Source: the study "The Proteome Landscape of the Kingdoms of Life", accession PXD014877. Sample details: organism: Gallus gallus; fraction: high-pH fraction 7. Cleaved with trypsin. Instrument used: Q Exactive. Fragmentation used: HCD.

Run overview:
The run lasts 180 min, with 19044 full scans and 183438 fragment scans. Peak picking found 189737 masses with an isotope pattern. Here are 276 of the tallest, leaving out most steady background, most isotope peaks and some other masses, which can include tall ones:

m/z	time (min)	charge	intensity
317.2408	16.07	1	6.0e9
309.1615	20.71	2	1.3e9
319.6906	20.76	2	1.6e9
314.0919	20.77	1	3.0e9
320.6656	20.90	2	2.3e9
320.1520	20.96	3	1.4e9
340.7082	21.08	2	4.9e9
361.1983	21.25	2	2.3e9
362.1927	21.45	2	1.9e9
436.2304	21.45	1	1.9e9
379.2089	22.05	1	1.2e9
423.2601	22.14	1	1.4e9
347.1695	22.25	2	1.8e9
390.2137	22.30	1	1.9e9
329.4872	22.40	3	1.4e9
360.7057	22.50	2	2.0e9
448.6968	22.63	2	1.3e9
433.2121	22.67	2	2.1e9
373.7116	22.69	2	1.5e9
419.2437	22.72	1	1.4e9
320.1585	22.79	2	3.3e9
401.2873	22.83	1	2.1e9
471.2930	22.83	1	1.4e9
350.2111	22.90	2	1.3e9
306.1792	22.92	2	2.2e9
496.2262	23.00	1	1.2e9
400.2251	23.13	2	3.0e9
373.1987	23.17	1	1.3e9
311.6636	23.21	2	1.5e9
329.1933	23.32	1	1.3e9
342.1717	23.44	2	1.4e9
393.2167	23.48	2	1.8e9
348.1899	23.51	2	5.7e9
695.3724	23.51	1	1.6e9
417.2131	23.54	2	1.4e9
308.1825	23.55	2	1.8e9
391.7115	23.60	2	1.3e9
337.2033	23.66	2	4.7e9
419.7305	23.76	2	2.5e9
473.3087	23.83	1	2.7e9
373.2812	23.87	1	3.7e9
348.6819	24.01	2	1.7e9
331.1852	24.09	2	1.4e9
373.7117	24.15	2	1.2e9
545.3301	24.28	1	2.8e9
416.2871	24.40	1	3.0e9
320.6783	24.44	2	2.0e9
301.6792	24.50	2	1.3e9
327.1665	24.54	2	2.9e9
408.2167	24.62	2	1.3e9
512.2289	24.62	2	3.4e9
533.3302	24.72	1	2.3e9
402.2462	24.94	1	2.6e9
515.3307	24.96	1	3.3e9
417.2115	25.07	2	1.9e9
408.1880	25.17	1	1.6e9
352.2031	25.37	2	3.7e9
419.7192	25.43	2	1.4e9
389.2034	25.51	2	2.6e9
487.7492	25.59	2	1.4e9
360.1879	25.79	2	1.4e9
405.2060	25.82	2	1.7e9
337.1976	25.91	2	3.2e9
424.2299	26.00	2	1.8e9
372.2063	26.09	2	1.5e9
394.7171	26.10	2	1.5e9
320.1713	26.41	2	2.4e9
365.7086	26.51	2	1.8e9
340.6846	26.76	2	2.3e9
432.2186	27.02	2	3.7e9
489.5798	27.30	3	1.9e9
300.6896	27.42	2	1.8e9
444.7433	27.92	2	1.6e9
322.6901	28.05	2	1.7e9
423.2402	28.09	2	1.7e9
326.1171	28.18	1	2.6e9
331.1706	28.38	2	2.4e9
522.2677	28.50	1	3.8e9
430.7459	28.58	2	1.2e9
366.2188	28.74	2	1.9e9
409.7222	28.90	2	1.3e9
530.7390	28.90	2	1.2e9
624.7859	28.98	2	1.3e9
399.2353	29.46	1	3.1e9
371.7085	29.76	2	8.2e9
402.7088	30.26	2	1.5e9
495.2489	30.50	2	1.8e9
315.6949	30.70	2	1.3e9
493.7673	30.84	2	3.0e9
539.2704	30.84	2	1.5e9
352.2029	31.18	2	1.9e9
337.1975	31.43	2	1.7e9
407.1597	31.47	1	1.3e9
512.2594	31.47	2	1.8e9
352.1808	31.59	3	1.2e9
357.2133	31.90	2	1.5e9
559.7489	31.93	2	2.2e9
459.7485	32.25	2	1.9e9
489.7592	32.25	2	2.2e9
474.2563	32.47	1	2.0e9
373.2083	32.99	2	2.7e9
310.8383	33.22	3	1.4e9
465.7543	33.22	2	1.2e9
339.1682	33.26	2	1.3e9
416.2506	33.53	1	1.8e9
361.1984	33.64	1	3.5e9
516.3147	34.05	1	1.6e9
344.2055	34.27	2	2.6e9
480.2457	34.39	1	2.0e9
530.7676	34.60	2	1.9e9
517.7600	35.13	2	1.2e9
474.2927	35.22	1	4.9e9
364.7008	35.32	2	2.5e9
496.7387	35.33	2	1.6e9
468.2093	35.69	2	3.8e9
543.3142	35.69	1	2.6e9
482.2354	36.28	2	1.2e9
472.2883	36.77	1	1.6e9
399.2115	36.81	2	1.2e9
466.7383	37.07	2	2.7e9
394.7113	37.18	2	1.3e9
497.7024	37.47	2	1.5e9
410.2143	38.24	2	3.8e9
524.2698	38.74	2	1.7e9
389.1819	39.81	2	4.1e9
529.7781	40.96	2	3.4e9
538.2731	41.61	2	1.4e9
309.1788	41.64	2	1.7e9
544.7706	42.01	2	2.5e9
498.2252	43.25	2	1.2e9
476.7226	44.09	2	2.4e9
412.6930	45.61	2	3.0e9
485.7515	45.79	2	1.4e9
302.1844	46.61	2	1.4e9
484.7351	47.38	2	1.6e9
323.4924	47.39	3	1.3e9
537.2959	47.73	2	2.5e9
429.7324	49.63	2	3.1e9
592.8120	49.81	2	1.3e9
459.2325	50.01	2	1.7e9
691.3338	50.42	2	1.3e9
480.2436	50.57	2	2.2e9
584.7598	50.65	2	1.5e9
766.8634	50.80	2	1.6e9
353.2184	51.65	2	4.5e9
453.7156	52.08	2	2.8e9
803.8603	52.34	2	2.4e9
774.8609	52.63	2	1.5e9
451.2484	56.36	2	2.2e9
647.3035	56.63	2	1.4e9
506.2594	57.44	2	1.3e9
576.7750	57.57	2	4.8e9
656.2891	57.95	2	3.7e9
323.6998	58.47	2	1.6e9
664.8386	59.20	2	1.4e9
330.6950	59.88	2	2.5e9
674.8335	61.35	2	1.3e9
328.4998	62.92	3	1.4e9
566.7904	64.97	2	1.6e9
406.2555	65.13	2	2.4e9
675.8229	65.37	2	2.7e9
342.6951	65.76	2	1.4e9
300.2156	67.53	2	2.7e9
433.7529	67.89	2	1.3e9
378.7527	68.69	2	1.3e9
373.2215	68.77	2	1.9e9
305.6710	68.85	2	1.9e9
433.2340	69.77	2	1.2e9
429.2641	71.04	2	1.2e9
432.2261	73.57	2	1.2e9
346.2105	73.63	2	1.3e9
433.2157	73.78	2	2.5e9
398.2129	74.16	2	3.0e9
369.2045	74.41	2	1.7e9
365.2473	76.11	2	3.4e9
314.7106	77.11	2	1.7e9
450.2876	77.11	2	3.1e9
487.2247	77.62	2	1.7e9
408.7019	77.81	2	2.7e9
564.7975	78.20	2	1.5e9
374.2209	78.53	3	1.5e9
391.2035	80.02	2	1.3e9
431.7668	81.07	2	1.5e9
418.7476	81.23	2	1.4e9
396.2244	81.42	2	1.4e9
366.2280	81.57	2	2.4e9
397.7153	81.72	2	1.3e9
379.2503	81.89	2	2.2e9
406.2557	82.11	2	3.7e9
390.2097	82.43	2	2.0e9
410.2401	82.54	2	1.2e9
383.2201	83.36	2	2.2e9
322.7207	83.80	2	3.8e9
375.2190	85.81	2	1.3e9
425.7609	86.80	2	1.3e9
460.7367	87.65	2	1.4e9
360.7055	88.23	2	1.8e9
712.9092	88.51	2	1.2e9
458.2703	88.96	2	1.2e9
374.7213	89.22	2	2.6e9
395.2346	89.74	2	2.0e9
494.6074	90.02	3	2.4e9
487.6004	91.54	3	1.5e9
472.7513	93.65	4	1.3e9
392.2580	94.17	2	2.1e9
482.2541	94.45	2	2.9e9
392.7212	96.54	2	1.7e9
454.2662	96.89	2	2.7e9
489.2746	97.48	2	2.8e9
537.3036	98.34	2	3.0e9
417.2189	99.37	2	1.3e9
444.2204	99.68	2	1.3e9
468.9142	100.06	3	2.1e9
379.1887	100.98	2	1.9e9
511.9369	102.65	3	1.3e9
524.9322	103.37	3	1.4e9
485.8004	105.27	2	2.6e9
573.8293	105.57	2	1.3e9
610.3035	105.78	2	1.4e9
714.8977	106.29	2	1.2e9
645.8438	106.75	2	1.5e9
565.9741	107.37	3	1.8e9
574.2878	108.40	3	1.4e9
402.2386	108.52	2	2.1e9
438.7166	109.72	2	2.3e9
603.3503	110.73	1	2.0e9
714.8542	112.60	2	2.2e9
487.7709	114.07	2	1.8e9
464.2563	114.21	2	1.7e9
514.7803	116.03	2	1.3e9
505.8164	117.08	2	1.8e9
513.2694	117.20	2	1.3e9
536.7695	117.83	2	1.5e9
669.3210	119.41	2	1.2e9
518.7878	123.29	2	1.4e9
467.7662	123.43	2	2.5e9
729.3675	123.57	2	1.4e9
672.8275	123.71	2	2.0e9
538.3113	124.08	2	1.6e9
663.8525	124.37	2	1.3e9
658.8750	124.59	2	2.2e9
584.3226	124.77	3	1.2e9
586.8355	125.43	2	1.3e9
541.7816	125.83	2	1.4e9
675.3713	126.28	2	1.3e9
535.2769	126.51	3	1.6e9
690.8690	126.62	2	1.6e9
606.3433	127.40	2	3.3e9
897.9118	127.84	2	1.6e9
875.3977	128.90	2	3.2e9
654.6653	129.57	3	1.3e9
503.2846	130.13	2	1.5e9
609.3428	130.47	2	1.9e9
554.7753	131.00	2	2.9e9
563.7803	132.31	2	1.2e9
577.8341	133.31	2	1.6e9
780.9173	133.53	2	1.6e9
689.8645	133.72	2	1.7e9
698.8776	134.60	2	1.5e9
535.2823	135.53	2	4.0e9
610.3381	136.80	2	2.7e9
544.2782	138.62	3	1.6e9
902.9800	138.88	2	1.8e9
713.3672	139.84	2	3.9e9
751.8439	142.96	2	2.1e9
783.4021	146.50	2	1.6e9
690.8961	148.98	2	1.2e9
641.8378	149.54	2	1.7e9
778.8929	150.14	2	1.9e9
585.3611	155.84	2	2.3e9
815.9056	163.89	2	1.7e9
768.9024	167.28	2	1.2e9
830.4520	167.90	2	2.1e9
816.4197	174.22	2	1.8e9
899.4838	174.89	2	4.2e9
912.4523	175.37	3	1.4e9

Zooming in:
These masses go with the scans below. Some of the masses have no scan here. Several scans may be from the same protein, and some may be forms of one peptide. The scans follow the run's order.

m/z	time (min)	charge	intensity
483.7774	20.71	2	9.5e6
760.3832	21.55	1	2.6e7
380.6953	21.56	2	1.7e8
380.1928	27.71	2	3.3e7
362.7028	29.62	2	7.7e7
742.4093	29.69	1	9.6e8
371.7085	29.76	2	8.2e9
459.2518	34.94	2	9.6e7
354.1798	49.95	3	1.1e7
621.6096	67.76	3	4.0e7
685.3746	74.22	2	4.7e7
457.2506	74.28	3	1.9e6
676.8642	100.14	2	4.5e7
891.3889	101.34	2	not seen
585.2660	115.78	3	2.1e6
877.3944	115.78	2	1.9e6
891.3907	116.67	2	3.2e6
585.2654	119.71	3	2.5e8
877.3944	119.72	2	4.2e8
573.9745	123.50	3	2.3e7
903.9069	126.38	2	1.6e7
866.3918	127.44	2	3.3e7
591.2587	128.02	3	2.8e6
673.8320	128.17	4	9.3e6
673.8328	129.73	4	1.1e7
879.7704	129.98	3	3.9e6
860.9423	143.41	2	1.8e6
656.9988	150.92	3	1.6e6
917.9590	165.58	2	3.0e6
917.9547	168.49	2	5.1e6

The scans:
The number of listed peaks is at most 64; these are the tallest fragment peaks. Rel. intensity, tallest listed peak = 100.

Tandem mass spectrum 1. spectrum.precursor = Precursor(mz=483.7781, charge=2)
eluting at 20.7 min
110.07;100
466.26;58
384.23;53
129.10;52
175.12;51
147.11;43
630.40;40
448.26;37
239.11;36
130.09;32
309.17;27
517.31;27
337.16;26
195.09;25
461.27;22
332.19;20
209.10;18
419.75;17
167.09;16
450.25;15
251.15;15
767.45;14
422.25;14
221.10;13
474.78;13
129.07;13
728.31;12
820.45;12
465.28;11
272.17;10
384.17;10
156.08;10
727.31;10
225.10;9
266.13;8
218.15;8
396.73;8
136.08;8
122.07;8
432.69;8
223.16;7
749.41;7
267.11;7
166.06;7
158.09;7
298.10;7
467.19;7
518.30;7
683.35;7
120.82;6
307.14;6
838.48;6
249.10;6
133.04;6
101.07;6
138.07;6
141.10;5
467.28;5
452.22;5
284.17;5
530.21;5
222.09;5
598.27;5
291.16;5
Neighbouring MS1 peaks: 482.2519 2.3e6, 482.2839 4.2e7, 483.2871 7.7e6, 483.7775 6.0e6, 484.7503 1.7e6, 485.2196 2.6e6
Best match: AGAHLK[+57.0215]GGAK 0.75
Protein: Glyceraldehyde-3-phosphate dehydrogenase (GAPDH, P00356), if the peptide is right
Fragment matches: {"imm H": 110.07, "y7^2": 384.23, "y1-H2O": 129.10, "y1": 147.11, "y6": 630.40, "y9^2": 448.26, "y1-NH3": 130.09, "a4": 309.17, "y5": 517.31, "b4": 337.16, "y4": 332.19, "internal-AH": 209.10, "y8^2": 419.75, "b5": 450.25, "internal-HL": 251.15, "y7": 767.45, "a5": 422.25, "precursor-H2O^2": 474.78, "b2": 129.07, "b9": 820.45, "internal-GAH": 266.13, "y2": 218.15, "internal-HL-CO": 223.16, "b8": 749.41, "a2": 101.07}

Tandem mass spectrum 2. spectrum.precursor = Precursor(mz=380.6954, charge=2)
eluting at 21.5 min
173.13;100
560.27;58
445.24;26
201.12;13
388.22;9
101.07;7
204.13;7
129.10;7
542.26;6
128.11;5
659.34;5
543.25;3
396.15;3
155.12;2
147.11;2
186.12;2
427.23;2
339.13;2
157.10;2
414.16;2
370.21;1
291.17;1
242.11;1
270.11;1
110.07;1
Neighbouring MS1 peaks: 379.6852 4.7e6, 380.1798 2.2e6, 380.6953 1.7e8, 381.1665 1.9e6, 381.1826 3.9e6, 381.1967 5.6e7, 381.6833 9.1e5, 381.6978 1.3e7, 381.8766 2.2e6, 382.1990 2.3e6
Best match: TVDGPSGK 0.99
Protein: Glyceraldehyde-3-phosphate dehydrogenase (GAPDH, P00356) (or a close relative)
Fragment matches: {"a2": 173.13, "y6": 560.27, "y5": 445.24, "b2": 201.12, "y4": 388.22, "y2": 204.13, "y1-H2O": 129.10, "y6-H2O": 542.26, "y7": 659.34, "y1": 147.11, "y2-H2O": 186.12, "y5-H2O": 427.23, "y4-H2O": 370.21, "y3": 291.17, "internal-GPS": 242.11, "internal-DGP": 270.11}

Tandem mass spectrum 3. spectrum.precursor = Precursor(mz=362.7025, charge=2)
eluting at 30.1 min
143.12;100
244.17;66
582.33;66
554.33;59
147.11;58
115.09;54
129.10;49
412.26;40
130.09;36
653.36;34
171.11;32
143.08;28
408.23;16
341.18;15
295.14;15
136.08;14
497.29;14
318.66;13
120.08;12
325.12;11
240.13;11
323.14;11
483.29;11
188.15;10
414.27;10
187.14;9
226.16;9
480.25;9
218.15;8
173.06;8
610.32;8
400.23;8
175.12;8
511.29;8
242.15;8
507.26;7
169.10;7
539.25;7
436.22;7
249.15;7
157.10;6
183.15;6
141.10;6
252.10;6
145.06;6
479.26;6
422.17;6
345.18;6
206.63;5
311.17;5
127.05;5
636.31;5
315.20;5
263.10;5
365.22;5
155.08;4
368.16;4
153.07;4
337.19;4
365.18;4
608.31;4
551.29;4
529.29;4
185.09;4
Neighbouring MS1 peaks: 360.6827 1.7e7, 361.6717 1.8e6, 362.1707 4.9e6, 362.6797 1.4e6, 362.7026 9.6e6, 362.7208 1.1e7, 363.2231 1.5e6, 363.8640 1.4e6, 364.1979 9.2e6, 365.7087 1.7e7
Best match: AAAD[-18.0106]GPLK 0.85
Protein: Glyceraldehyde-3-phosphate dehydrogenase (GAPDH, P00356)
Fragment matches: {"y6": 582.33, "y1": 147.11, "a2": 115.09, "y1-H2O": 129.10, "y1-NH3": 130.09, "y7": 653.36, "b2": 143.08, "internal-AD[-18.0106]GP": 323.14, "y4": 414.27, "y5": 511.29, "internal-D[-18.0106]GP": 252.10, "b5": 368.16, "internal-D[-18.0106]GPL": 365.18}

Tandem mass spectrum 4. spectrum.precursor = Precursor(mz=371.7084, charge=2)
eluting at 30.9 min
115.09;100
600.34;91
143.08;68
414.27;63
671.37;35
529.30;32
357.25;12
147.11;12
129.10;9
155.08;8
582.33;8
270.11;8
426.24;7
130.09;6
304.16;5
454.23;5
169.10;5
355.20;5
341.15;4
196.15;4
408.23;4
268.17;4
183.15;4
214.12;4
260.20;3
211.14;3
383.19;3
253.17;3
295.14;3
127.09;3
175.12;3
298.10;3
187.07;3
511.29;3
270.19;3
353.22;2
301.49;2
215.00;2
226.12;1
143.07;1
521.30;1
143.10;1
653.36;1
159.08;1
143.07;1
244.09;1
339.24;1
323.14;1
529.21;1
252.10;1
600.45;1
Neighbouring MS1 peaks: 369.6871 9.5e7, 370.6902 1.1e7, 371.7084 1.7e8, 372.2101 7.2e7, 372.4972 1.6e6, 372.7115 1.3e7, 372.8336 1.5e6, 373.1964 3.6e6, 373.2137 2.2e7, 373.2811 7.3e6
Against scan 3, this peptide measures about 18.01 Da heavier. Shared peaks include scan 3's b2, y1 and y4. Shifted by that mass: scan 3's y5 to 529.30, y6 to 600.34, y7 to 671.37.
Best match: AAADGPLK 0.99
Protein: Glyceraldehyde-3-phosphate dehydrogenase (GAPDH, P00356)
Fragment matches: {"a2": 115.09, "y6": 600.34, "b2": 143.08, "y4": 414.27, "y7": 671.37, "y5": 529.30, "y3": 357.25, "y1": 147.11, "y1-H2O": 129.10, "internal-GP": 155.08, "y6-H2O": 582.33, "internal-DGP": 270.11, "y1-NH3": 130.09, "internal-ADGP": 341.15, "internal-GPL": 268.17, "internal-PL-CO": 183.15, "b3": 214.12, "y2": 260.20, "internal-PL": 211.14, "internal-DGPL": 383.19, "internal-GP-CO": 127.09, "internal-AD": 187.07, "y5-H2O": 511.29, "y7-H2O": 653.36, "internal-AD-CO": 159.08, "internal-ADG": 244.09, "y3-H2O": 339.24}

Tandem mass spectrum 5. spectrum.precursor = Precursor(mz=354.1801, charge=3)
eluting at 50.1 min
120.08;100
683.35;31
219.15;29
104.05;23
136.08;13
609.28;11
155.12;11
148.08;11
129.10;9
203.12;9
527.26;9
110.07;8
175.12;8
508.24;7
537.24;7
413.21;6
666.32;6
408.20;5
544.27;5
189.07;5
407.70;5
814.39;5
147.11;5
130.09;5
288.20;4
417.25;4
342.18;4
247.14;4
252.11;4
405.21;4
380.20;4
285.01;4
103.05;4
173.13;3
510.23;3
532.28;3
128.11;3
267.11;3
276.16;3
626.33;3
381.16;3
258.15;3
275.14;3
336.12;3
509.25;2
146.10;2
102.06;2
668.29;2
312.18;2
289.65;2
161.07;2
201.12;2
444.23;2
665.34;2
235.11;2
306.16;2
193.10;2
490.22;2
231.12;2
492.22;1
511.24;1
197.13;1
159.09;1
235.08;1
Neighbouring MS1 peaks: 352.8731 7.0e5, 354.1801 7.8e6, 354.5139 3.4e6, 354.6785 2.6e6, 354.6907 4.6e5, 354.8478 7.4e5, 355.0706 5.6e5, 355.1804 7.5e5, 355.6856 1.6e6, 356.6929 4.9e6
Best match: FVMGVNHEK 0.99
Protein: Glyceraldehyde-3-phosphate dehydrogenase (GAPDH, P00356)
Fragment matches: {"imm F": 120.08, "y6": 683.35, "a2": 219.15, "imm M": 104.05, "y1-H2O": 129.10, "internal-VM-CO": 203.12, "y4": 527.26, "imm H": 110.07, "y3": 413.21, "y6-NH3": 666.32, "internal-GVNH": 408.20, "internal-MG": 189.07, "y7^2": 407.70, "y7": 814.39, "y1": 147.11, "y1-NH3": 130.09, "y6^2": 342.18, "b2": 247.14, "internal-NH": 252.11, "y4-NH3": 510.23, "internal-HE": 267.11, "y5": 626.33, "internal-NHE": 381.16, "y2-H2O": 258.15, "y4-H2O": 509.25, "imm E": 102.06, "internal-MG-CO": 161.07, "y6-H2O": 665.34, "internal-VM": 231.12}

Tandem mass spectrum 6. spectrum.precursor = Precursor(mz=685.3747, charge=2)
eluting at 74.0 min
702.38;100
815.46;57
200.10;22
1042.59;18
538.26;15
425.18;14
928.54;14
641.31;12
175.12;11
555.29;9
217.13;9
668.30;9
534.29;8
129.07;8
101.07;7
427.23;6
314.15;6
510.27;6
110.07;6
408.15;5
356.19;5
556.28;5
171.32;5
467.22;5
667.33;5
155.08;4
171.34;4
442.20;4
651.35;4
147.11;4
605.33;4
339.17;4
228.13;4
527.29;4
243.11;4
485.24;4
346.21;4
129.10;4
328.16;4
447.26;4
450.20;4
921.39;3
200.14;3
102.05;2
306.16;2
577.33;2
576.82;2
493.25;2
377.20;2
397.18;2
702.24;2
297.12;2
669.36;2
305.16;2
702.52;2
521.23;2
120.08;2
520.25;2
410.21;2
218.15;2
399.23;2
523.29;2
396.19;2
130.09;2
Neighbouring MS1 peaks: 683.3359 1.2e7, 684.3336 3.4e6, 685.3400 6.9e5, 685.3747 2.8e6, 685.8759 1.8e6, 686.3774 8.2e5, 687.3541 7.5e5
Best match: GAAQNIIPASTGAAK 0.99
Protein: Glyceraldehyde-3-phosphate dehydrogenase (GAPDH, P00356) (or a close relative)
Fragment matches: {"y8": 702.38, "y9": 815.46, "b3": 200.10, "y11": 1042.59, "b6-NH3": 538.26, "b5-NH3": 425.18, "y10": 928.54, "b6": 555.29, "y6": 534.29, "b2": 129.07, "a2": 101.07, "internal-AQNI": 427.23, "internal-AQN": 314.15, "internal-QNI": 356.19, "b5": 442.20, "b7-NH3": 651.35, "y1": 147.11, "y7": 605.33, "internal-NI": 228.13, "a6": 527.29, "internal-QN": 243.11, "internal-PASTGA": 485.24, "y4": 346.21, "y1-H2O": 129.10, "b4": 328.16, "y5": 447.26, "y12-H2O^2 isotope": 577.33, "y12-H2O^2": 576.82, "y2": 218.15, "y1-NH3": 130.09}

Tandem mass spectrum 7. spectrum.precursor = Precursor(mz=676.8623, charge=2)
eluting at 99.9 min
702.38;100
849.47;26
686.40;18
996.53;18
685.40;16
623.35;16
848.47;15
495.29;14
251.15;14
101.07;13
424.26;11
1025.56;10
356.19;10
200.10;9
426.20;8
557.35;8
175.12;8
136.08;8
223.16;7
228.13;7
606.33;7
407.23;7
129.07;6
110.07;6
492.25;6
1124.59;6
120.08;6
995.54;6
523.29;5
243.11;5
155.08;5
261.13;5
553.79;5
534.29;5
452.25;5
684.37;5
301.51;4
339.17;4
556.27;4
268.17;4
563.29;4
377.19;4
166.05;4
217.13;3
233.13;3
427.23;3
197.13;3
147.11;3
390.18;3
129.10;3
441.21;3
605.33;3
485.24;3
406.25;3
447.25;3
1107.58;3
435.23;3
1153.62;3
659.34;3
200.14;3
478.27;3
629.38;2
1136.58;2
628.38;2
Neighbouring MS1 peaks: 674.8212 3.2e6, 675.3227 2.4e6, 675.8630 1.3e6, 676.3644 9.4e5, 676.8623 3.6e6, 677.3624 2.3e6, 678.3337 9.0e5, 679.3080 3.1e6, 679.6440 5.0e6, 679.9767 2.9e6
Compared with scan 6, this peptide measures about 17.02 Da lighter. The peaks in common include scan 6's b2, b3, y1, y5, y6, y7 and y8. Shifted by that mass: that scan's y11 to 1025.56.
Best match: GAAQN[-17.0265]IIPASTGAAK 0.65 or GAAQ[-17.0265]NIIPASTGAAK 0.05
The fragments leave the site open.
Protein: Glyceraldehyde-3-phosphate dehydrogenase (GAPDH, P00356) (or a close relative), if the peptide is right
Fragment matches under the best match: {"y8": 702.38, "a2": 101.07, "y11": 1025.56, "b3": 200.10, "b2": 129.07, "y6": 534.29, "internal-QN[-17.0265]II": 452.25, "y8-H2O": 684.37, "internal-QN[-17.0265]I": 339.17, "y1": 147.11, "y1-H2O": 129.10, "y7": 605.33, "internal-PASTGA": 485.24, "y5": 447.25, "y12": 1153.62, "y2-H2O": 200.14, "y12-NH3": 1136.58}

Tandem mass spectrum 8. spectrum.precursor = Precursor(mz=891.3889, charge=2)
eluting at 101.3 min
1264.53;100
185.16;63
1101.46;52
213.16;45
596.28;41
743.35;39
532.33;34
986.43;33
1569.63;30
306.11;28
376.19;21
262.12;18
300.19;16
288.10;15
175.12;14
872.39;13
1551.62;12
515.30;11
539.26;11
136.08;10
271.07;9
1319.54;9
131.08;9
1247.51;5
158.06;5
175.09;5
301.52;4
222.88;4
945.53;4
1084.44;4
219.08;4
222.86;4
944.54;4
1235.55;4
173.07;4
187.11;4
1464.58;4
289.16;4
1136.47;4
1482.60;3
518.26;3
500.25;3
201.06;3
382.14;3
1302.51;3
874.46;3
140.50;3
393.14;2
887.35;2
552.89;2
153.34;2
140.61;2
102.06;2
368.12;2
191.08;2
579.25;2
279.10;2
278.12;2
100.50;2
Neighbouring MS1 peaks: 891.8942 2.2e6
Best match: LVSW[+31.9898]YDNEFGYSNR 0.90
Protein: Glyceraldehyde-3-phosphate dehydrogenase (GAPDH, P00356) (or a close relative)
Fragment matches: {"y10": 1264.53, "a2": 185.16, "y9": 1101.46, "b2": 213.16, "y5": 596.28, "y6": 743.35, "y8": 986.43, "y12": 1569.63, "internal-SW[+31.9898]": 306.11, "y3": 376.19, "b3": 300.19, "internal-SW[+31.9898]-H2O": 288.10, "y1": 175.12, "y7": 872.39, "y12-H2O": 1551.62, "y4": 539.26, "imm Y": 136.08, "y10-NH3": 1247.51, "y9-NH3": 1084.44, "internal-VS": 187.11, "y11-H2O": 1464.58, "y2": 289.16, "y11": 1482.60, "b4": 518.26, "b4-H2O": 500.25, "internal-W[+31.9898]Y": 382.14, "internal-YDN": 393.14, "imm E": 102.06, "y5-NH3": 579.25, "internal-YD": 279.10, "internal-SW[+31.9898]-CO": 278.12}

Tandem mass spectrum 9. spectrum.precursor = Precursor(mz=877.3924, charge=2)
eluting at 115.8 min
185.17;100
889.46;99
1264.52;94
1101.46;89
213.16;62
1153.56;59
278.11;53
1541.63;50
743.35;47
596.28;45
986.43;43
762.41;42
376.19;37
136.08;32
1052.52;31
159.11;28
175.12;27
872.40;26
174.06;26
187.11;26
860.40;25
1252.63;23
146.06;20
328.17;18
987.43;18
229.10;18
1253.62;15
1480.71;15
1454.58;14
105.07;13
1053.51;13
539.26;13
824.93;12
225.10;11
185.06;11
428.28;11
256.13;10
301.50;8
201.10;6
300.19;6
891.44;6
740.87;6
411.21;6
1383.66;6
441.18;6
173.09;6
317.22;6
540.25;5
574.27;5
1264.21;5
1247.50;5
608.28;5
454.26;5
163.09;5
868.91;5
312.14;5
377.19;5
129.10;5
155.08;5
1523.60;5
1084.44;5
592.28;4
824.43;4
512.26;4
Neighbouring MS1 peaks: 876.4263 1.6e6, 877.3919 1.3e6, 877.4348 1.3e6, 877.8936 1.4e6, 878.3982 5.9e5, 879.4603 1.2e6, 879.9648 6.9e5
Relative to scan 8, the neutral mass is about 27.99 Da lighter. The peaks in common include scan 8's y1, y3, y4, y5, y6, y8, y9 and y10. Moved by the same mass: that scan's y12 to 1541.63.
Best match: LVSW[+3.9949]YDNEFGYSNR 0.90
Protein: Glyceraldehyde-3-phosphate dehydrogenase (GAPDH, P00356) (or a close relative)
Fragment matches: {"a2": 185.17, "y10": 1264.52, "y9": 1101.46, "b2": 213.16, "internal-SW[+3.9949]": 278.11, "y12": 1541.63, "y6": 743.35, "y5": 596.28, "y8": 986.43, "y3": 376.19, "imm Y": 136.08, "internal-VS-CO": 159.11, "y1": 175.12, "internal-VS": 187.11, "y4": 539.26, "b3": 300.19, "internal-SW[+3.9949]Y": 441.18, "y10-NH3": 1247.50, "y9-NH3": 1084.44}

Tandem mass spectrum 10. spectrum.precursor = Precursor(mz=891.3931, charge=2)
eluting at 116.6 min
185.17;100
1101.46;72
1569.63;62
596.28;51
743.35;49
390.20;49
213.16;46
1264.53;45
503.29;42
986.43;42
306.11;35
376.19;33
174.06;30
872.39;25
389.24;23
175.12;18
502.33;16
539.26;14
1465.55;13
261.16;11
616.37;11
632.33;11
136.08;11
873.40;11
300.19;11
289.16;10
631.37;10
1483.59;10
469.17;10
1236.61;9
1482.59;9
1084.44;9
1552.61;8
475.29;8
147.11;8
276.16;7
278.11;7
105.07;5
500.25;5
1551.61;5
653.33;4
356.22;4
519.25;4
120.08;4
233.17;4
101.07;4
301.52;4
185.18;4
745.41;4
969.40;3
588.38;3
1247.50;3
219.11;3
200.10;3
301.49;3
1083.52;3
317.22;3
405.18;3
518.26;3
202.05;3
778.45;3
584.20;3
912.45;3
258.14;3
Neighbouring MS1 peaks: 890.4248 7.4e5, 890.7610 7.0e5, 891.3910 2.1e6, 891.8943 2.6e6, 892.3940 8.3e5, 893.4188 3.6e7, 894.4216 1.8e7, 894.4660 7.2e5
The same precursor as scan 8, but 15 min later. The peaks in common include scan 8's y5, y6, y7, y8, y9, y10, y11 and y12.
Best match: LVSW[+31.9898]YDNEFGYSNR 0.90
Protein: Glyceraldehyde-3-phosphate dehydrogenase (GAPDH, P00356) (or a close relative)
Fragment matches: {"a2": 185.17, "y9": 1101.46, "y12": 1569.63, "y5": 596.28, "y6": 743.35, "b2": 213.16, "y10": 1264.53, "y8": 986.43, "internal-SW[+31.9898]": 306.11, "y3": 376.19, "y7": 872.39, "y1": 175.12, "y4": 539.26, "imm Y": 136.08, "b3": 300.19, "y2": 289.16, "y11 isotope": 1483.59, "internal-SW[+31.9898]Y": 469.17, "y11": 1482.59, "y9-NH3": 1084.44, "y12-NH3": 1552.61, "internal-SW[+31.9898]-CO": 278.11, "b4-H2O": 500.25, "y12-H2O": 1551.61, "imm F": 120.08, "y10-NH3": 1247.50, "internal-VSW[+31.9898]": 405.18, "b4": 518.26, "internal-SW[+31.9898]YD": 584.20}

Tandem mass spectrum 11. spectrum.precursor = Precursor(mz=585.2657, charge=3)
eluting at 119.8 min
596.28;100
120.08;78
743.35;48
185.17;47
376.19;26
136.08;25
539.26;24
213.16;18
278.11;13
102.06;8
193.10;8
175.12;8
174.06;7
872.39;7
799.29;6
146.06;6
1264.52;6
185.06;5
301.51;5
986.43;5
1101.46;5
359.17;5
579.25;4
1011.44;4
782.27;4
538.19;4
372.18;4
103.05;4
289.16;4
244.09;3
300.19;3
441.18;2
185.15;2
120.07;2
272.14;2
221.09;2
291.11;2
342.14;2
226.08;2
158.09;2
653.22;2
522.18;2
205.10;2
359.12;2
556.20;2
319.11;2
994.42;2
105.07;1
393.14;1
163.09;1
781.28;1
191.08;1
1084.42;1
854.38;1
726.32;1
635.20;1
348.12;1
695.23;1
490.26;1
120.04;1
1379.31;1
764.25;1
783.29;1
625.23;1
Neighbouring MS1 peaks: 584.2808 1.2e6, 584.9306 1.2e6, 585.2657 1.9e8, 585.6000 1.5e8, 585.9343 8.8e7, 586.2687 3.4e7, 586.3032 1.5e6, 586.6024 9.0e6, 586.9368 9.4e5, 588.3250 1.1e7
Same neutral mass as scan 9, at another charge, but 4 min later. The peaks in common include that scan's y1, y3, y4, y5, y6, y8, y9 and y10.
Best match: LVSW[+3.9949]YDNEFGYSNR 0.90
Protein: Glyceraldehyde-3-phosphate dehydrogenase (GAPDH, P00356) (or a close relative)
Fragment matches: {"y5": 596.28, "imm F": 120.08, "y6": 743.35, "a2": 185.17, "y3": 376.19, "imm Y": 136.08, "y4": 539.26, "b2": 213.16, "internal-SW[+3.9949]": 278.11, "imm E": 102.06, "internal-GY-CO": 193.10, "y1": 175.12, "y7": 872.39, "y10": 1264.52, "y8": 986.43, "y9": 1101.46, "y3-NH3": 359.17, "precursor-H2O^3": 579.25, "b8": 1011.44, "y6^2": 372.18, "y2": 289.16, "internal-NE": 244.09, "b3": 300.19, "internal-SW[+3.9949]Y": 441.18, "y2-NH3": 272.14, "internal-GY": 221.09, "internal-NE-H2O": 226.08, "y1-NH3": 158.09, "internal-YDNE": 522.18, "internal-FG": 205.10, "internal-DNE": 359.12, "b8-NH3": 994.42, "internal-YDN": 393.14, "y9-NH3": 1084.42, "y7-H2O": 854.38, "y6-NH3": 726.32, "b4": 490.26}

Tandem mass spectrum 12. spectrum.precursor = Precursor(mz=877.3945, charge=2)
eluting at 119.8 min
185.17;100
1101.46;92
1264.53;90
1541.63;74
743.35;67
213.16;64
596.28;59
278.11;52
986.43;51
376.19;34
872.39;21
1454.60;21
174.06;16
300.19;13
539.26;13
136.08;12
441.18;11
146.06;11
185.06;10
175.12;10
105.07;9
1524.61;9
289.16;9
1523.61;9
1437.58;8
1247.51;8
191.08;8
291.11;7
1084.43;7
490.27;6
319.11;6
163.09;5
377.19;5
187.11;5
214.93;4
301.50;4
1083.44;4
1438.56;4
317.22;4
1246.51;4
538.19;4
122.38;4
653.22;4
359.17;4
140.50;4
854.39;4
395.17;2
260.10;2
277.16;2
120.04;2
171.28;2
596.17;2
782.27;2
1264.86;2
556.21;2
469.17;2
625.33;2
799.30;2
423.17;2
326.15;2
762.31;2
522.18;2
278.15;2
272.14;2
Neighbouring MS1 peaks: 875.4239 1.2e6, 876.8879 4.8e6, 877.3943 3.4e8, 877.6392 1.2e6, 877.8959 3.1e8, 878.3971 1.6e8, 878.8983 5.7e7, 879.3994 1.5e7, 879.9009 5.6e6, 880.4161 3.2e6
Same neutral mass as scan 11, at another charge and at about the same time. Shared peaks include scan 11's y3, y4, y5, y6, y7, y8, y9 and y10.
Best match: LVSW[+3.9949]YDNEFGYSNR 0.90
Protein: Glyceraldehyde-3-phosphate dehydrogenase (GAPDH, P00356) (or a close relative)
Fragment matches: {"a2": 185.17, "y9": 1101.46, "y10": 1264.53, "y12": 1541.63, "y6": 743.35, "b2": 213.16, "y5": 596.28, "internal-SW[+3.9949]": 278.11, "y8": 986.43, "y3": 376.19, "y7": 872.39, "y11": 1454.60, "b3": 300.19, "y4": 539.26, "imm Y": 136.08, "internal-SW[+3.9949]Y": 441.18, "y1": 175.12, "y12-NH3": 1524.61, "y2": 289.16, "y12-H2O": 1523.61, "y11-NH3": 1437.58, "y9-NH3": 1084.43, "b4": 490.27, "internal-VS": 187.11, "y9-H2O": 1083.44, "y10-H2O": 1246.51, "y3-NH3": 359.17, "y7-H2O": 854.39, "internal-SW[+3.9949]-H2O": 260.10, "internal-SW[+3.9949]YD": 556.21, "internal-W[+3.9949]YD": 469.17, "internal-SW[+3.9949]Y-H2O": 423.17, "internal-YDNE": 522.18, "y2-NH3": 272.14}

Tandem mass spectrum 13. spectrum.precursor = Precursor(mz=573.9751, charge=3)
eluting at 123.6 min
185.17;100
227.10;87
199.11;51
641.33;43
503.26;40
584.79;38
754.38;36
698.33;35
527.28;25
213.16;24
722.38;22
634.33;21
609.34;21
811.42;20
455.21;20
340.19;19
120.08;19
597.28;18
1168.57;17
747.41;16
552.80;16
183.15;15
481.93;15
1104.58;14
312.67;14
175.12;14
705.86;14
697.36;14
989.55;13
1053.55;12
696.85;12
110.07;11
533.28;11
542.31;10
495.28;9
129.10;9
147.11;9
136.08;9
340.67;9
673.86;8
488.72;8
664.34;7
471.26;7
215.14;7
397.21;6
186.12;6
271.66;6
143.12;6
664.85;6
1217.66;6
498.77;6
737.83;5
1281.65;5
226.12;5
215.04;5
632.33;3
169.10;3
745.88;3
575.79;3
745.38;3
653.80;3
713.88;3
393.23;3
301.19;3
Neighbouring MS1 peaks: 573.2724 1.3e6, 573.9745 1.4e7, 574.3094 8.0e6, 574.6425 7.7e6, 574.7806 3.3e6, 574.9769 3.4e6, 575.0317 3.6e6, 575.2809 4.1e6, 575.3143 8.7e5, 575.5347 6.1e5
Best match: VIPELNGK[+58.0055]LTGM[+15.9949]AFR 0.65 or VLPELNGK[+58.0055]LTGM[+15.9949]AFR 0.10
The I/L forms fit the peaks equally well.
Protein: Glyceraldehyde-3-phosphate dehydrogenase (GAPDH, P00356) (or a close relative), if the peptide is right
Fragment matches under the best match: {"a2": 185.17, "internal-PE": 227.10, "internal-PE-CO": 199.11, "y11^2": 641.33, "y13^3": 503.26, "y10^2": 584.79, "y13^2": 754.38, "y6": 698.33, "b2": 213.16, "y13-CH4SO^2": 722.38, "y6-CH4SO": 634.33, "y11-CH4SO^2": 609.34, "y7": 811.42, "internal-IPE": 340.19, "imm F": 120.08, "y5": 597.28, "y10": 1168.57, "y7-CH4SO": 747.41, "y10-CH4SO^2": 552.80, "y10-CH4SO": 1104.58, "y1": 175.12, "y12^2": 705.86, "internal-PELNGK[+58.0055]": 697.36, "y12-H2O^2": 696.85, "y5-CH4SO": 533.28, "y6-H2O^2": 340.67, "y12-CH4SO^2": 673.86, "b12^2": 664.34, "internal-LNGK[+58.0055]": 471.26, "internal-LT": 215.14, "y7-H2O^2": 397.21, "y11-H2O^2": 632.33, "y13-NH3^2": 745.88, "y10-H2O^2": 575.79, "y13-H2O^2": 745.38, "y3": 393.23}

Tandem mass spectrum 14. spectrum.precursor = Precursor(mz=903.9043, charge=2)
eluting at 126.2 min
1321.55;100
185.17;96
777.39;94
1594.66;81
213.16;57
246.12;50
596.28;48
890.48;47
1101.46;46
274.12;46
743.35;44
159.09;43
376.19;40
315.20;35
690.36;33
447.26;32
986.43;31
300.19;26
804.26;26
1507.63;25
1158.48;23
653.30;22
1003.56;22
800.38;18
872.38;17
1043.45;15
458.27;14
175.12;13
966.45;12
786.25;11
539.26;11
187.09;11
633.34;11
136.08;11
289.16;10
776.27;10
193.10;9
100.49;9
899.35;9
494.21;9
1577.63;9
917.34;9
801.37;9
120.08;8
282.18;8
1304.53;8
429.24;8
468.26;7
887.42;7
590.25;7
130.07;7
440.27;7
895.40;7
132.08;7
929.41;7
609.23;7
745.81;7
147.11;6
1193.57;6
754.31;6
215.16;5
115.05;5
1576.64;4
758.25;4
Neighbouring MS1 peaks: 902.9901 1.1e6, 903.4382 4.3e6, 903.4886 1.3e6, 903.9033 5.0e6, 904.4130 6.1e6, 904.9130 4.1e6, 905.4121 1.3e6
Best match: LVSWYD[+57.0215]NEFGYSNR 0.40 or LVSWYDNE[+57.0215]FGYSNR 0.35
The fragments leave the site open.
Protein: Glyceraldehyde-3-phosphate dehydrogenase (GAPDH, P00356) (or a close relative), if the peptide is right
Fragment matches under the best match: {"y10": 1321.55, "a2": 185.17, "y12": 1594.66, "b2": 213.16, "internal-SW-CO": 246.12, "y5": 596.28, "internal-SW": 274.12, "y6": 743.35, "imm W": 159.09, "y3": 376.19, "y8": 986.43, "b3": 300.19, "y11": 1507.63, "y9": 1158.48, "y7": 872.38, "y1": 175.12, "y4": 539.26, "imm Y": 136.08, "y2": 289.16, "y12-NH3": 1577.63, "imm F": 120.08, "b3-H2O": 282.18, "y10-NH3": 1304.53, "b4-H2O": 468.26, "precursor-NH3^2": 895.40, "internal-SWYD[+57.0215]": 609.23, "y11-NH3^2": 745.81, "y11^2": 754.31, "y12-H2O": 1576.64}

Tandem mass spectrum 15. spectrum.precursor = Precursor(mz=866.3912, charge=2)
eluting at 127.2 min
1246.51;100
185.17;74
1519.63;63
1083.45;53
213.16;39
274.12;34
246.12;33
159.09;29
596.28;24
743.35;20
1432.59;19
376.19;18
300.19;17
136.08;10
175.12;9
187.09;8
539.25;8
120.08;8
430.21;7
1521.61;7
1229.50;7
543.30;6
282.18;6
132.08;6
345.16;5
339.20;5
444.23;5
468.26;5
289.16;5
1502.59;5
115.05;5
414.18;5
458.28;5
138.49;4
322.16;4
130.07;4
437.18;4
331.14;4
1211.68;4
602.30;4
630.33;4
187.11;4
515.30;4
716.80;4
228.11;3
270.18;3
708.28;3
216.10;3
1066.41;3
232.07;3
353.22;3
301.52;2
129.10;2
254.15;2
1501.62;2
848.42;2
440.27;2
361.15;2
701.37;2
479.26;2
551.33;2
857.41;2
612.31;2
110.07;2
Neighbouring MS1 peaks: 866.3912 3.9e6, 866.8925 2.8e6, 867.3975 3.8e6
Compared with scan 9, the neutral mass is about 22.00 Da lighter. Recurring here: that scan's b2, b3, y1, y3, y4, y5 and y6. Moved by the same mass: that scan's y12 to 1519.63.
Best match: LVSWYD[-18.0106]NEFGYSNR 0.65 or LVSWYDNE[-18.0106]FGYSNR 0.20
The fragments leave the site open.
Protein: Glyceraldehyde-3-phosphate dehydrogenase (GAPDH, P00356) (or a close relative)
Fragment matches under the best match: {"y10": 1246.51, "a2": 185.17, "y12": 1519.63, "y9": 1083.45, "b2": 213.16, "internal-SW": 274.12, "internal-SW-CO": 246.12, "imm W": 159.09, "y5": 596.28, "y6": 743.35, "y11": 1432.59, "y3": 376.19, "b3": 300.19, "imm Y": 136.08, "y1": 175.12, "y4": 539.25, "imm F": 120.08, "y10-NH3": 1229.50, "b3-H2O": 282.18, "b4-H2O": 468.26, "y2": 289.16, "y12-NH3": 1502.59, "internal-SWY": 437.18, "internal-VS": 187.11, "y11^2": 716.80, "y9-NH3": 1066.41, "y12-H2O": 1501.62}

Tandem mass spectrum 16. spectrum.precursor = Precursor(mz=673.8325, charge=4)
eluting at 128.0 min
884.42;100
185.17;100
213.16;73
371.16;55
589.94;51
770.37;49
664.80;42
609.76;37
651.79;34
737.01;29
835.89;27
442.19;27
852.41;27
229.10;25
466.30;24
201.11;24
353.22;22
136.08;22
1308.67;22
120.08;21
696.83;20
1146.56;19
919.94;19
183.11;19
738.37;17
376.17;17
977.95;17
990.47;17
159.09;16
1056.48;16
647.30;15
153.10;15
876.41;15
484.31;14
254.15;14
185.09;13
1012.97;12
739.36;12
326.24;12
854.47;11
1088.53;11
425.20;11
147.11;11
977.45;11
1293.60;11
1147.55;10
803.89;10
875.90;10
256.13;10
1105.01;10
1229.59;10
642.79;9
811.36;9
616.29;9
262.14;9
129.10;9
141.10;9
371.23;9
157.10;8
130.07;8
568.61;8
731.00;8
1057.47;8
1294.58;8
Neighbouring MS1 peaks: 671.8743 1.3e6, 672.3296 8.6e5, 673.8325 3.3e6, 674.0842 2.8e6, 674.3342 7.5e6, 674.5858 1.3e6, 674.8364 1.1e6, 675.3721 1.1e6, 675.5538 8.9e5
Best match: VIISAPSADAPMFVM[+15.9949]GVNHEK[+57.0215]YDK 0.60 or VIISAPSADAPMFVM[+15.9949]GVNHE[+57.0215]KYDK 0.05
The fragments leave the site open.
Protein: Glyceraldehyde-3-phosphate dehydrogenase (GAPDH, P00356), if the peptide is right
Fragment matches under the best match: {"y14^2": 884.42, "a2": 185.17, "b2": 213.16, "internal-PSAD": 371.16, "y14^3": 589.94, "y12^2": 770.37, "y19^3": 737.01, "y13^2": 835.89, "internal-PSADA": 442.19, "y14-CH4SO^2": 852.41, "internal-PM": 229.10, "b5-H2O": 466.30, "internal-PM-CO": 201.11, "imm Y": 136.08, "imm F": 120.08, "y11^2": 696.83, "y9": 1146.56, "y15^2": 919.94, "y12-CH4SO^2": 738.37, "internal-PMF": 376.17, "y16^2 isotope": 977.95, "y7": 990.47, "y18^2": 1056.48, "y10^2": 647.30, "y14-NH3^2 isotope": 876.41, "b5": 484.31, "internal-PS": 185.09, "y17^2": 1012.97, "y5": 739.36, "b3": 326.24, "b9": 854.47, "y3": 425.20, "y1": 147.11, "y16^2": 977.45, "y10": 1293.60, "y13-CH4SO^2": 803.89, "y14-NH3^2": 875.90, "internal-SAP": 256.13, "y19^2": 1105.01, "y10-CH4SO": 1229.59, "y2": 262.14, "y1-H2O": 129.10, "internal-GV": 157.10}

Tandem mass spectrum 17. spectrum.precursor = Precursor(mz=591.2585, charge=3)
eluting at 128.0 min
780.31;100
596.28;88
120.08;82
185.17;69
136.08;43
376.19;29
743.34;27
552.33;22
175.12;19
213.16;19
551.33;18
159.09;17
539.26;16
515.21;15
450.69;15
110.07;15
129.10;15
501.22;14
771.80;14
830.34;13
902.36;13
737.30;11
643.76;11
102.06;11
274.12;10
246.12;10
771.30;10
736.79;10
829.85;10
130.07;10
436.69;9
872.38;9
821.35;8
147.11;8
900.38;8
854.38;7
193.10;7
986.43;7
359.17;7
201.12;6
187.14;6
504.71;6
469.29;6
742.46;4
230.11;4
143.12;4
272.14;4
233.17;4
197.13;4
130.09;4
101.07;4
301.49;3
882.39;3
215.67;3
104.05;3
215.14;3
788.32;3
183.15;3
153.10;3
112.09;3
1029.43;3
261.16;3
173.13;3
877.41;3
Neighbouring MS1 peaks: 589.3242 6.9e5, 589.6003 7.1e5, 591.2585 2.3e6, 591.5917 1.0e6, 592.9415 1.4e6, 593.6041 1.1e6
Relative to scan 8, this peptide measures about 10.01 Da lighter. Shared peaks include that scan's b2, y1, y3, y4, y5, y6, y7 and y8.
Best match: LVSWYDNEFGYSNR + a sodium ion in place of a proton (+21.982 Da) (site open) 0.90
Protein: Glyceraldehyde-3-phosphate dehydrogenase (GAPDH, P00356) (or a close relative)
Fragment matches: {"y12^2": 780.31, "y5": 596.28, "imm F": 120.08, "a2": 185.17, "imm Y": 136.08, "y3": 376.19, "y6": 743.34, "y1": 175.12, "b2": 213.16, "imm W": 159.09, "y4": 539.26, "y12-NH3^2": 771.80, "y11^2 isotope": 737.30, "y10^2": 643.76, "imm E": 102.06, "internal-SW": 274.12, "internal-SW-CO": 246.12, "y12-H2O^2": 771.30, "y11^2": 736.79, "y13^2": 829.85, "y7": 872.38, "b7": 900.38, "y7-H2O": 854.38, "y8": 986.43, "y3-NH3": 359.17, "y2-NH3": 272.14, "imm R-NH3": 112.09, "b8": 1029.43}

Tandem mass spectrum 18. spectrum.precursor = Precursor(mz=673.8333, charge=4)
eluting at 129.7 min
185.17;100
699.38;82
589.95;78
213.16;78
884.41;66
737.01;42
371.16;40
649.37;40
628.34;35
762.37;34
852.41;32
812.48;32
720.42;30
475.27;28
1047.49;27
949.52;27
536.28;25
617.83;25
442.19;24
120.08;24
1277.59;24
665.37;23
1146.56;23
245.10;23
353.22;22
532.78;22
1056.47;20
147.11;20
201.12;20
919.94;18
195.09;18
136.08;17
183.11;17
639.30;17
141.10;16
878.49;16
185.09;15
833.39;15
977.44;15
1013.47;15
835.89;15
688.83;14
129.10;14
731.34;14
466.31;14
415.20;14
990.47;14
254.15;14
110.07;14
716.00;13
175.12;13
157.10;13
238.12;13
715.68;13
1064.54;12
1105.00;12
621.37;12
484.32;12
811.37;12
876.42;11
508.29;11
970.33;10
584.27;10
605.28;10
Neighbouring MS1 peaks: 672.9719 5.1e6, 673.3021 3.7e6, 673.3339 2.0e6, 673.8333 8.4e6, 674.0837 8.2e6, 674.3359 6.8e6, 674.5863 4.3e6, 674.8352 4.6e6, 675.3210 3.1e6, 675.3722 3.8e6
Best match: VIISAPSADAPM[+15.9949]FVMGVNHEK[+57.0215]YDK 0.45 or VIISAPSADAPM[+15.9949]FVMGVNH[+57.0215]EKYDK 0.20 or VIISAPSADAPM[+15.9949]FVMGVNHE[+57.0215]KYDK 0.05
The fragments leave the site open.
Protein: Glyceraldehyde-3-phosphate dehydrogenase (GAPDH, P00356), if the peptide is right
Fragment matches under the best match: {"a2": 185.17, "y14^3": 589.95, "b2": 213.16, "y14^2": 884.41, "y19^3": 737.01, "internal-PSAD": 371.16, "y12^2": 762.37, "y14-CH4SO^2": 852.41, "y18-H2O^2": 1047.49, "internal-PSADA": 442.19, "imm F": 120.08, "y10": 1277.59, "y9": 1146.56, "internal-PM[+15.9949]": 245.10, "y18^2": 1056.47, "y1": 147.11, "internal-IS": 201.12, "y15^2": 919.94, "imm Y": 136.08, "internal-IS-H2O": 183.11, "y10^2": 639.30, "internal-PS": 185.09, "y16^2": 977.44, "y13^2": 835.89, "y11^2": 688.83, "y1-H2O": 129.10, "b5-H2O": 466.31, "y7": 990.47, "imm H": 110.07, "internal-GV": 157.10, "y19^2": 1105.00, "b5": 484.32, "y6": 876.42}

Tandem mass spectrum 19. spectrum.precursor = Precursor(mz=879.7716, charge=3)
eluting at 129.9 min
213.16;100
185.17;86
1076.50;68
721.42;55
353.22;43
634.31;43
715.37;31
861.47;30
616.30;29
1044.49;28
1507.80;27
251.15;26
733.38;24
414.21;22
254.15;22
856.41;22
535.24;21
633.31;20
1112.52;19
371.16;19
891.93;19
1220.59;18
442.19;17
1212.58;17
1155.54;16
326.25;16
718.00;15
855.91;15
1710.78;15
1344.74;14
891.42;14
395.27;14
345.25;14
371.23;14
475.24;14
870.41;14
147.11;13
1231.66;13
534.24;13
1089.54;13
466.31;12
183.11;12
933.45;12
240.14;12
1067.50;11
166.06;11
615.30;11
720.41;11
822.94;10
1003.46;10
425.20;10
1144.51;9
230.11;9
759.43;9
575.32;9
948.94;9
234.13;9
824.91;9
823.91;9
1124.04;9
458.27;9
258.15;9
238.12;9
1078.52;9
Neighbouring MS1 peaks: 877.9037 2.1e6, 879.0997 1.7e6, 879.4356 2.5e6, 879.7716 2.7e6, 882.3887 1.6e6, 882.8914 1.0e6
Best match: VIISAPSADAPM[+15.9949]FVMGVNHEKYDK via the M+2 peak 0.80 or VIISAPSADAPMFVM[+15.9949]GVNHEKYDK via the M+2 peak 0.10
The fragments leave the site open.
Protein: Glyceraldehyde-3-phosphate dehydrogenase (GAPDH, P00356)
Fragment matches under the best match: {"b2": 213.16, "a2": 185.17, "y19^2": 1076.50, "b8-H2O": 721.42, "y14^2 isotope": 856.41, "internal-PSAD": 371.16, "y15^2 isotope": 891.93, "y10": 1220.59, "internal-PSADA": 442.19, "y21^2": 1155.54, "b3": 326.25, "y14^2": 855.91, "y14": 1710.78, "y15^2": 891.42, "b4-H2O": 395.27, "y1": 147.11, "y9": 1089.54, "b5-H2O": 466.31, "y7": 933.45, "y19-H2O^2": 1067.50, "y3": 425.20, "y16^2": 948.94}

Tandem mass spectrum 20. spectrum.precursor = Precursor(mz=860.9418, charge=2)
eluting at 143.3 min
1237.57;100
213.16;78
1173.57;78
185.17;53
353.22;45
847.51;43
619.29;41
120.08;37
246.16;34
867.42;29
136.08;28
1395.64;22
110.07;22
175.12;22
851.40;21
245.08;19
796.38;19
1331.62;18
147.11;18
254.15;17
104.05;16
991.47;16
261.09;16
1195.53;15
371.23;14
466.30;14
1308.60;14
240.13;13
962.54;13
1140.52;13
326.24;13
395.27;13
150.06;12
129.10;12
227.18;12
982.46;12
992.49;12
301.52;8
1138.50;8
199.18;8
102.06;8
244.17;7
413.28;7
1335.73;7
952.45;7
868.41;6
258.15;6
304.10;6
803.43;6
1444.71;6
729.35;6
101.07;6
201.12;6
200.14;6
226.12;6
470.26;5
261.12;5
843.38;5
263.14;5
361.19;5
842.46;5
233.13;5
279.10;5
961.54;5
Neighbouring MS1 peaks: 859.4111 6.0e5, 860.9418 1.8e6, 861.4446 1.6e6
Best match: VIISAPSADAPMFVM[+15.9949]GV 0.65 or VIISAPSADAPM[+15.9949]FVMGV 0.25
The fragments leave the site open.
Protein: Glyceraldehyde-3-phosphate dehydrogenase (GAPDH, P00356)
Fragment matches under the best match: {"y12": 1237.57, "b2": 213.16, "y12-CH4SO": 1173.57, "a2": 185.17, "imm F": 120.08, "y8": 867.42, "y14": 1395.64, "y7": 796.38, "imm M": 104.05, "b5-H2O": 466.30, "y13": 1308.60, "y11": 1140.52, "b3": 326.24, "b4-H2O": 395.27, "y9": 982.46, "b4": 413.28, "y3-CH4SO": 258.15}

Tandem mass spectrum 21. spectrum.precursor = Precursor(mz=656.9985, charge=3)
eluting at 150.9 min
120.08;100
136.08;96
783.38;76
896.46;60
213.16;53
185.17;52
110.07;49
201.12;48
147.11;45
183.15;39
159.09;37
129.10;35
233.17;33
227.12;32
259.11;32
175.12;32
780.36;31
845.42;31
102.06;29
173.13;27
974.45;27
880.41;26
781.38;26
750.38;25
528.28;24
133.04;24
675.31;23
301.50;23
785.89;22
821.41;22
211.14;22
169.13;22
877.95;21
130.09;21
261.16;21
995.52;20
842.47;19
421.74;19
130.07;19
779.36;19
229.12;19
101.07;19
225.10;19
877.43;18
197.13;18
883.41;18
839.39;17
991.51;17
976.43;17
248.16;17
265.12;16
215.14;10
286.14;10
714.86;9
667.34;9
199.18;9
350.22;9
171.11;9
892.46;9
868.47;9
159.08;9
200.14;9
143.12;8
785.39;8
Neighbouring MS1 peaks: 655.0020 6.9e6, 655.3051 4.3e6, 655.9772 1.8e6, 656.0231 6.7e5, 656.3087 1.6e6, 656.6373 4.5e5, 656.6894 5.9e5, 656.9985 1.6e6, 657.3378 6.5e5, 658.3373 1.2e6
Best match: VIHDNFGIVEGLM[+15.9949]TTVHA 0.99
Protein: Glyceraldehyde-3-phosphate dehydrogenase (GAPDH, P00356)
Fragment matches: {"imm F": 120.08, "b7": 783.38, "b8": 896.46, "b2": 213.16, "a2": 185.17, "imm H": 110.07, "y2": 227.12, "y8": 845.42, "imm E": 102.06, "y9": 974.45, "y5": 528.28, "y6": 675.31, "b9": 995.52, "internal-VEG": 286.14, "b3": 350.22, "a8": 868.47}

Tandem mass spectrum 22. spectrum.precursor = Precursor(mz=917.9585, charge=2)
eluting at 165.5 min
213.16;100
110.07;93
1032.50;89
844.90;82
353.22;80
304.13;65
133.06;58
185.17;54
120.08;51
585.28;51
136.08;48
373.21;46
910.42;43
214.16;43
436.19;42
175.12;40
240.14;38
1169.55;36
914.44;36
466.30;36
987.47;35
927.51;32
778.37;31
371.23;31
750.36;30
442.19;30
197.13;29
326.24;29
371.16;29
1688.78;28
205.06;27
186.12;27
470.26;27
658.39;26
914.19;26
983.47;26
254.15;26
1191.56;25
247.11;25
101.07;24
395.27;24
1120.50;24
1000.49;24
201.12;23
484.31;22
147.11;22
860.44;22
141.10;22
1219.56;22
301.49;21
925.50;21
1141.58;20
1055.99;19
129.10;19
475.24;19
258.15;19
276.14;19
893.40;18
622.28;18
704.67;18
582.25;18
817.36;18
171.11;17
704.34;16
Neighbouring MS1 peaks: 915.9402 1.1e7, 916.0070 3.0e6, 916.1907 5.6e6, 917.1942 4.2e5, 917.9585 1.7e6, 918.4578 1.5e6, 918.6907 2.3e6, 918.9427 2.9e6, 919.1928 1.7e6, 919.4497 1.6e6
Best match: VIISAPSADAPMFVM[+15.9949]GVN 0.90
Protein: Glyceraldehyde-3-phosphate dehydrogenase (GAPDH, P00356)
Fragment matches: {"b2": 213.16, "internal-VM[+15.9949]G": 304.13, "y1": 133.06, "a2": 185.17, "imm F": 120.08, "y8": 910.42, "y4": 436.19, "b5-H2O": 466.30, "internal-PSADA": 442.19, "b3": 326.24, "internal-PSAD": 371.16, "b4-H2O": 395.27, "b5": 484.31, "b10": 925.50, "internal-PMFV": 475.24, "internal-PMFVM[+15.9949]": 622.28}

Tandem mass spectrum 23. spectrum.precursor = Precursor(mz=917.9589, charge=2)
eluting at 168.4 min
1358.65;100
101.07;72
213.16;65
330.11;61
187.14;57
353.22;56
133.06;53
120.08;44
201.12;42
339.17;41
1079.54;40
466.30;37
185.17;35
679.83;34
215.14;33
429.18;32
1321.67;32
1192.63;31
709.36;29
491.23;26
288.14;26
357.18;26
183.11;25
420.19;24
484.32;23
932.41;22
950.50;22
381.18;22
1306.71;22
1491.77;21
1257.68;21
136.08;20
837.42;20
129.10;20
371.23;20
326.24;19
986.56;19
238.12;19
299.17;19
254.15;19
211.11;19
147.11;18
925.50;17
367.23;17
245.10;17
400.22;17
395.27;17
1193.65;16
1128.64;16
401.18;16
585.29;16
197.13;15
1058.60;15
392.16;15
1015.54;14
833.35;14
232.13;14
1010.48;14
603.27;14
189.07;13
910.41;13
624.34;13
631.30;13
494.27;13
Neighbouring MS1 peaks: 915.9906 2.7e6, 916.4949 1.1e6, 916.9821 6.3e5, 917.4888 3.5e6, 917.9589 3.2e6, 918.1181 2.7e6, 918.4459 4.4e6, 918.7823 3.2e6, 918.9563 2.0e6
The same precursor as scan 22, but 3 min later. A modification may sit on another residue here, which would move the fragments between the two sites. The peaks in common include scan 22's b2, b3, b5, b10, y1 and y8.
Best match: VIISAPSADAPM[+15.9949]FVMGVN 0.85
Protein: Glyceraldehyde-3-phosphate dehydrogenase (GAPDH, P00356)
Fragment matches: {"b2": 213.16, "y1": 133.06, "imm F": 120.08, "b5-H2O": 466.30, "a2": 185.17, "internal-PM[+15.9949]FV": 491.23, "internal-VMG": 288.14, "y4": 420.19, "b5": 484.32, "b3": 326.24, "b10": 925.50, "b4-H2O": 395.27, "internal-PM[+15.9949]F": 392.16, "y2": 232.13, "y8": 910.41}

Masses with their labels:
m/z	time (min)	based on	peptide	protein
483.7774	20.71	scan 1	AGAHLK[+57.0215]GGAK (uncertain)	GAPDH, if the peptide is right
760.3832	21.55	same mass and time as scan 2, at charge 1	TVDGPSGK	GAPDH (or a close relative)
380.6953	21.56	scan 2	TVDGPSGK	GAPDH (or a close relative)
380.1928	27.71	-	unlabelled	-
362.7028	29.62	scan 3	AAAD[-18.0106]GPLK	GAPDH
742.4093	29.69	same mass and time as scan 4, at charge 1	AAADGPLK	GAPDH
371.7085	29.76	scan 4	AAADGPLK	GAPDH
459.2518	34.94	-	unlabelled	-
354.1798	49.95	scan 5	FVMGVNHEK	GAPDH
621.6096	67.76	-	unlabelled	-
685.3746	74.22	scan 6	GAAQNIIPASTGAAK	GAPDH (or a close relative)
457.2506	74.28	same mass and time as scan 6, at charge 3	GAAQNIIPASTGAAK	GAPDH (or a close relative)
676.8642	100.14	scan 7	GAAQN[-17.0265]IIPASTGAAK (uncertain)	GAPDH (or a close relative), if the peptide is right
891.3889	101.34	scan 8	LVSW[+31.9898]YDNEFGYSNR	GAPDH (or a close relative)
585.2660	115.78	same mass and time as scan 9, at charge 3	LVSW[+3.9949]YDNEFGYSNR	GAPDH (or a close relative)
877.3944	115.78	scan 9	LVSW[+3.9949]YDNEFGYSNR	GAPDH (or a close relative)
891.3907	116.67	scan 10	LVSW[+31.9898]YDNEFGYSNR	GAPDH (or a close relative)
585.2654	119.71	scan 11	LVSW[+3.9949]YDNEFGYSNR	GAPDH (or a close relative)
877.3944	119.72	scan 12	LVSW[+3.9949]YDNEFGYSNR	GAPDH (or a close relative)
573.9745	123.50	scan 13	VIPELNGK[+58.0055]LTGM[+15.9949]AFR (uncertain)	GAPDH (or a close relative), if the peptide is right
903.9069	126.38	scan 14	LVSWYD[+57.0215]NEFGYSNR (only a guess)	GAPDH (or a close relative), if the peptide is right
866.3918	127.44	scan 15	LVSWYD[-18.0106]NEFGYSNR (site uncertain)	GAPDH (or a close relative)
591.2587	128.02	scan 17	LVSWYDNEFGYSNR with a sodium ion in place of a proton (+21.982 Da); the site is not settled	GAPDH (or a close relative)
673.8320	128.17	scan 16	VIISAPSADAPMFVM[+15.9949]GVNHEK[+57.0215]YDK (uncertain)	GAPDH, if the peptide is right
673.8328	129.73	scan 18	VIISAPSADAPM[+15.9949]FVMGVNHEK[+57.0215]YDK (only a guess)	GAPDH, if the peptide is right
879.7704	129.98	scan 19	VIISAPSADAPM[+15.9949]FVMGVNHEKYDK via the M+2 peak (site uncertain)	GAPDH
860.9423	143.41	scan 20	VIISAPSADAPMFVM[+15.9949]GV (site uncertain)	GAPDH
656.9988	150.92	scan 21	VIHDNFGIVEGLM[+15.9949]TTVHA	GAPDH
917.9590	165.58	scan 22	VIISAPSADAPMFVM[+15.9949]GVN	GAPDH
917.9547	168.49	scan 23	VIISAPSADAPM[+15.9949]FVMGVN	GAPDH

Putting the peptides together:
- Scans 2, 3, 4, 5, 6, 8, 9, 10, 11, 12, 15, 17, 19, 20, 21, 22 and 23: 9 peptides of Glyceraldehyde-3-phosphate dehydrogenase (GAPDH, P00356). These scans cover residues 117-140, 161-178, 185-192, 199-213, 262-269 and 308-321 of its 333 residues. 3 of the peptides could also come from a close relative. Scans 1, 7, 13, 14, 16 and 18 may belong here too.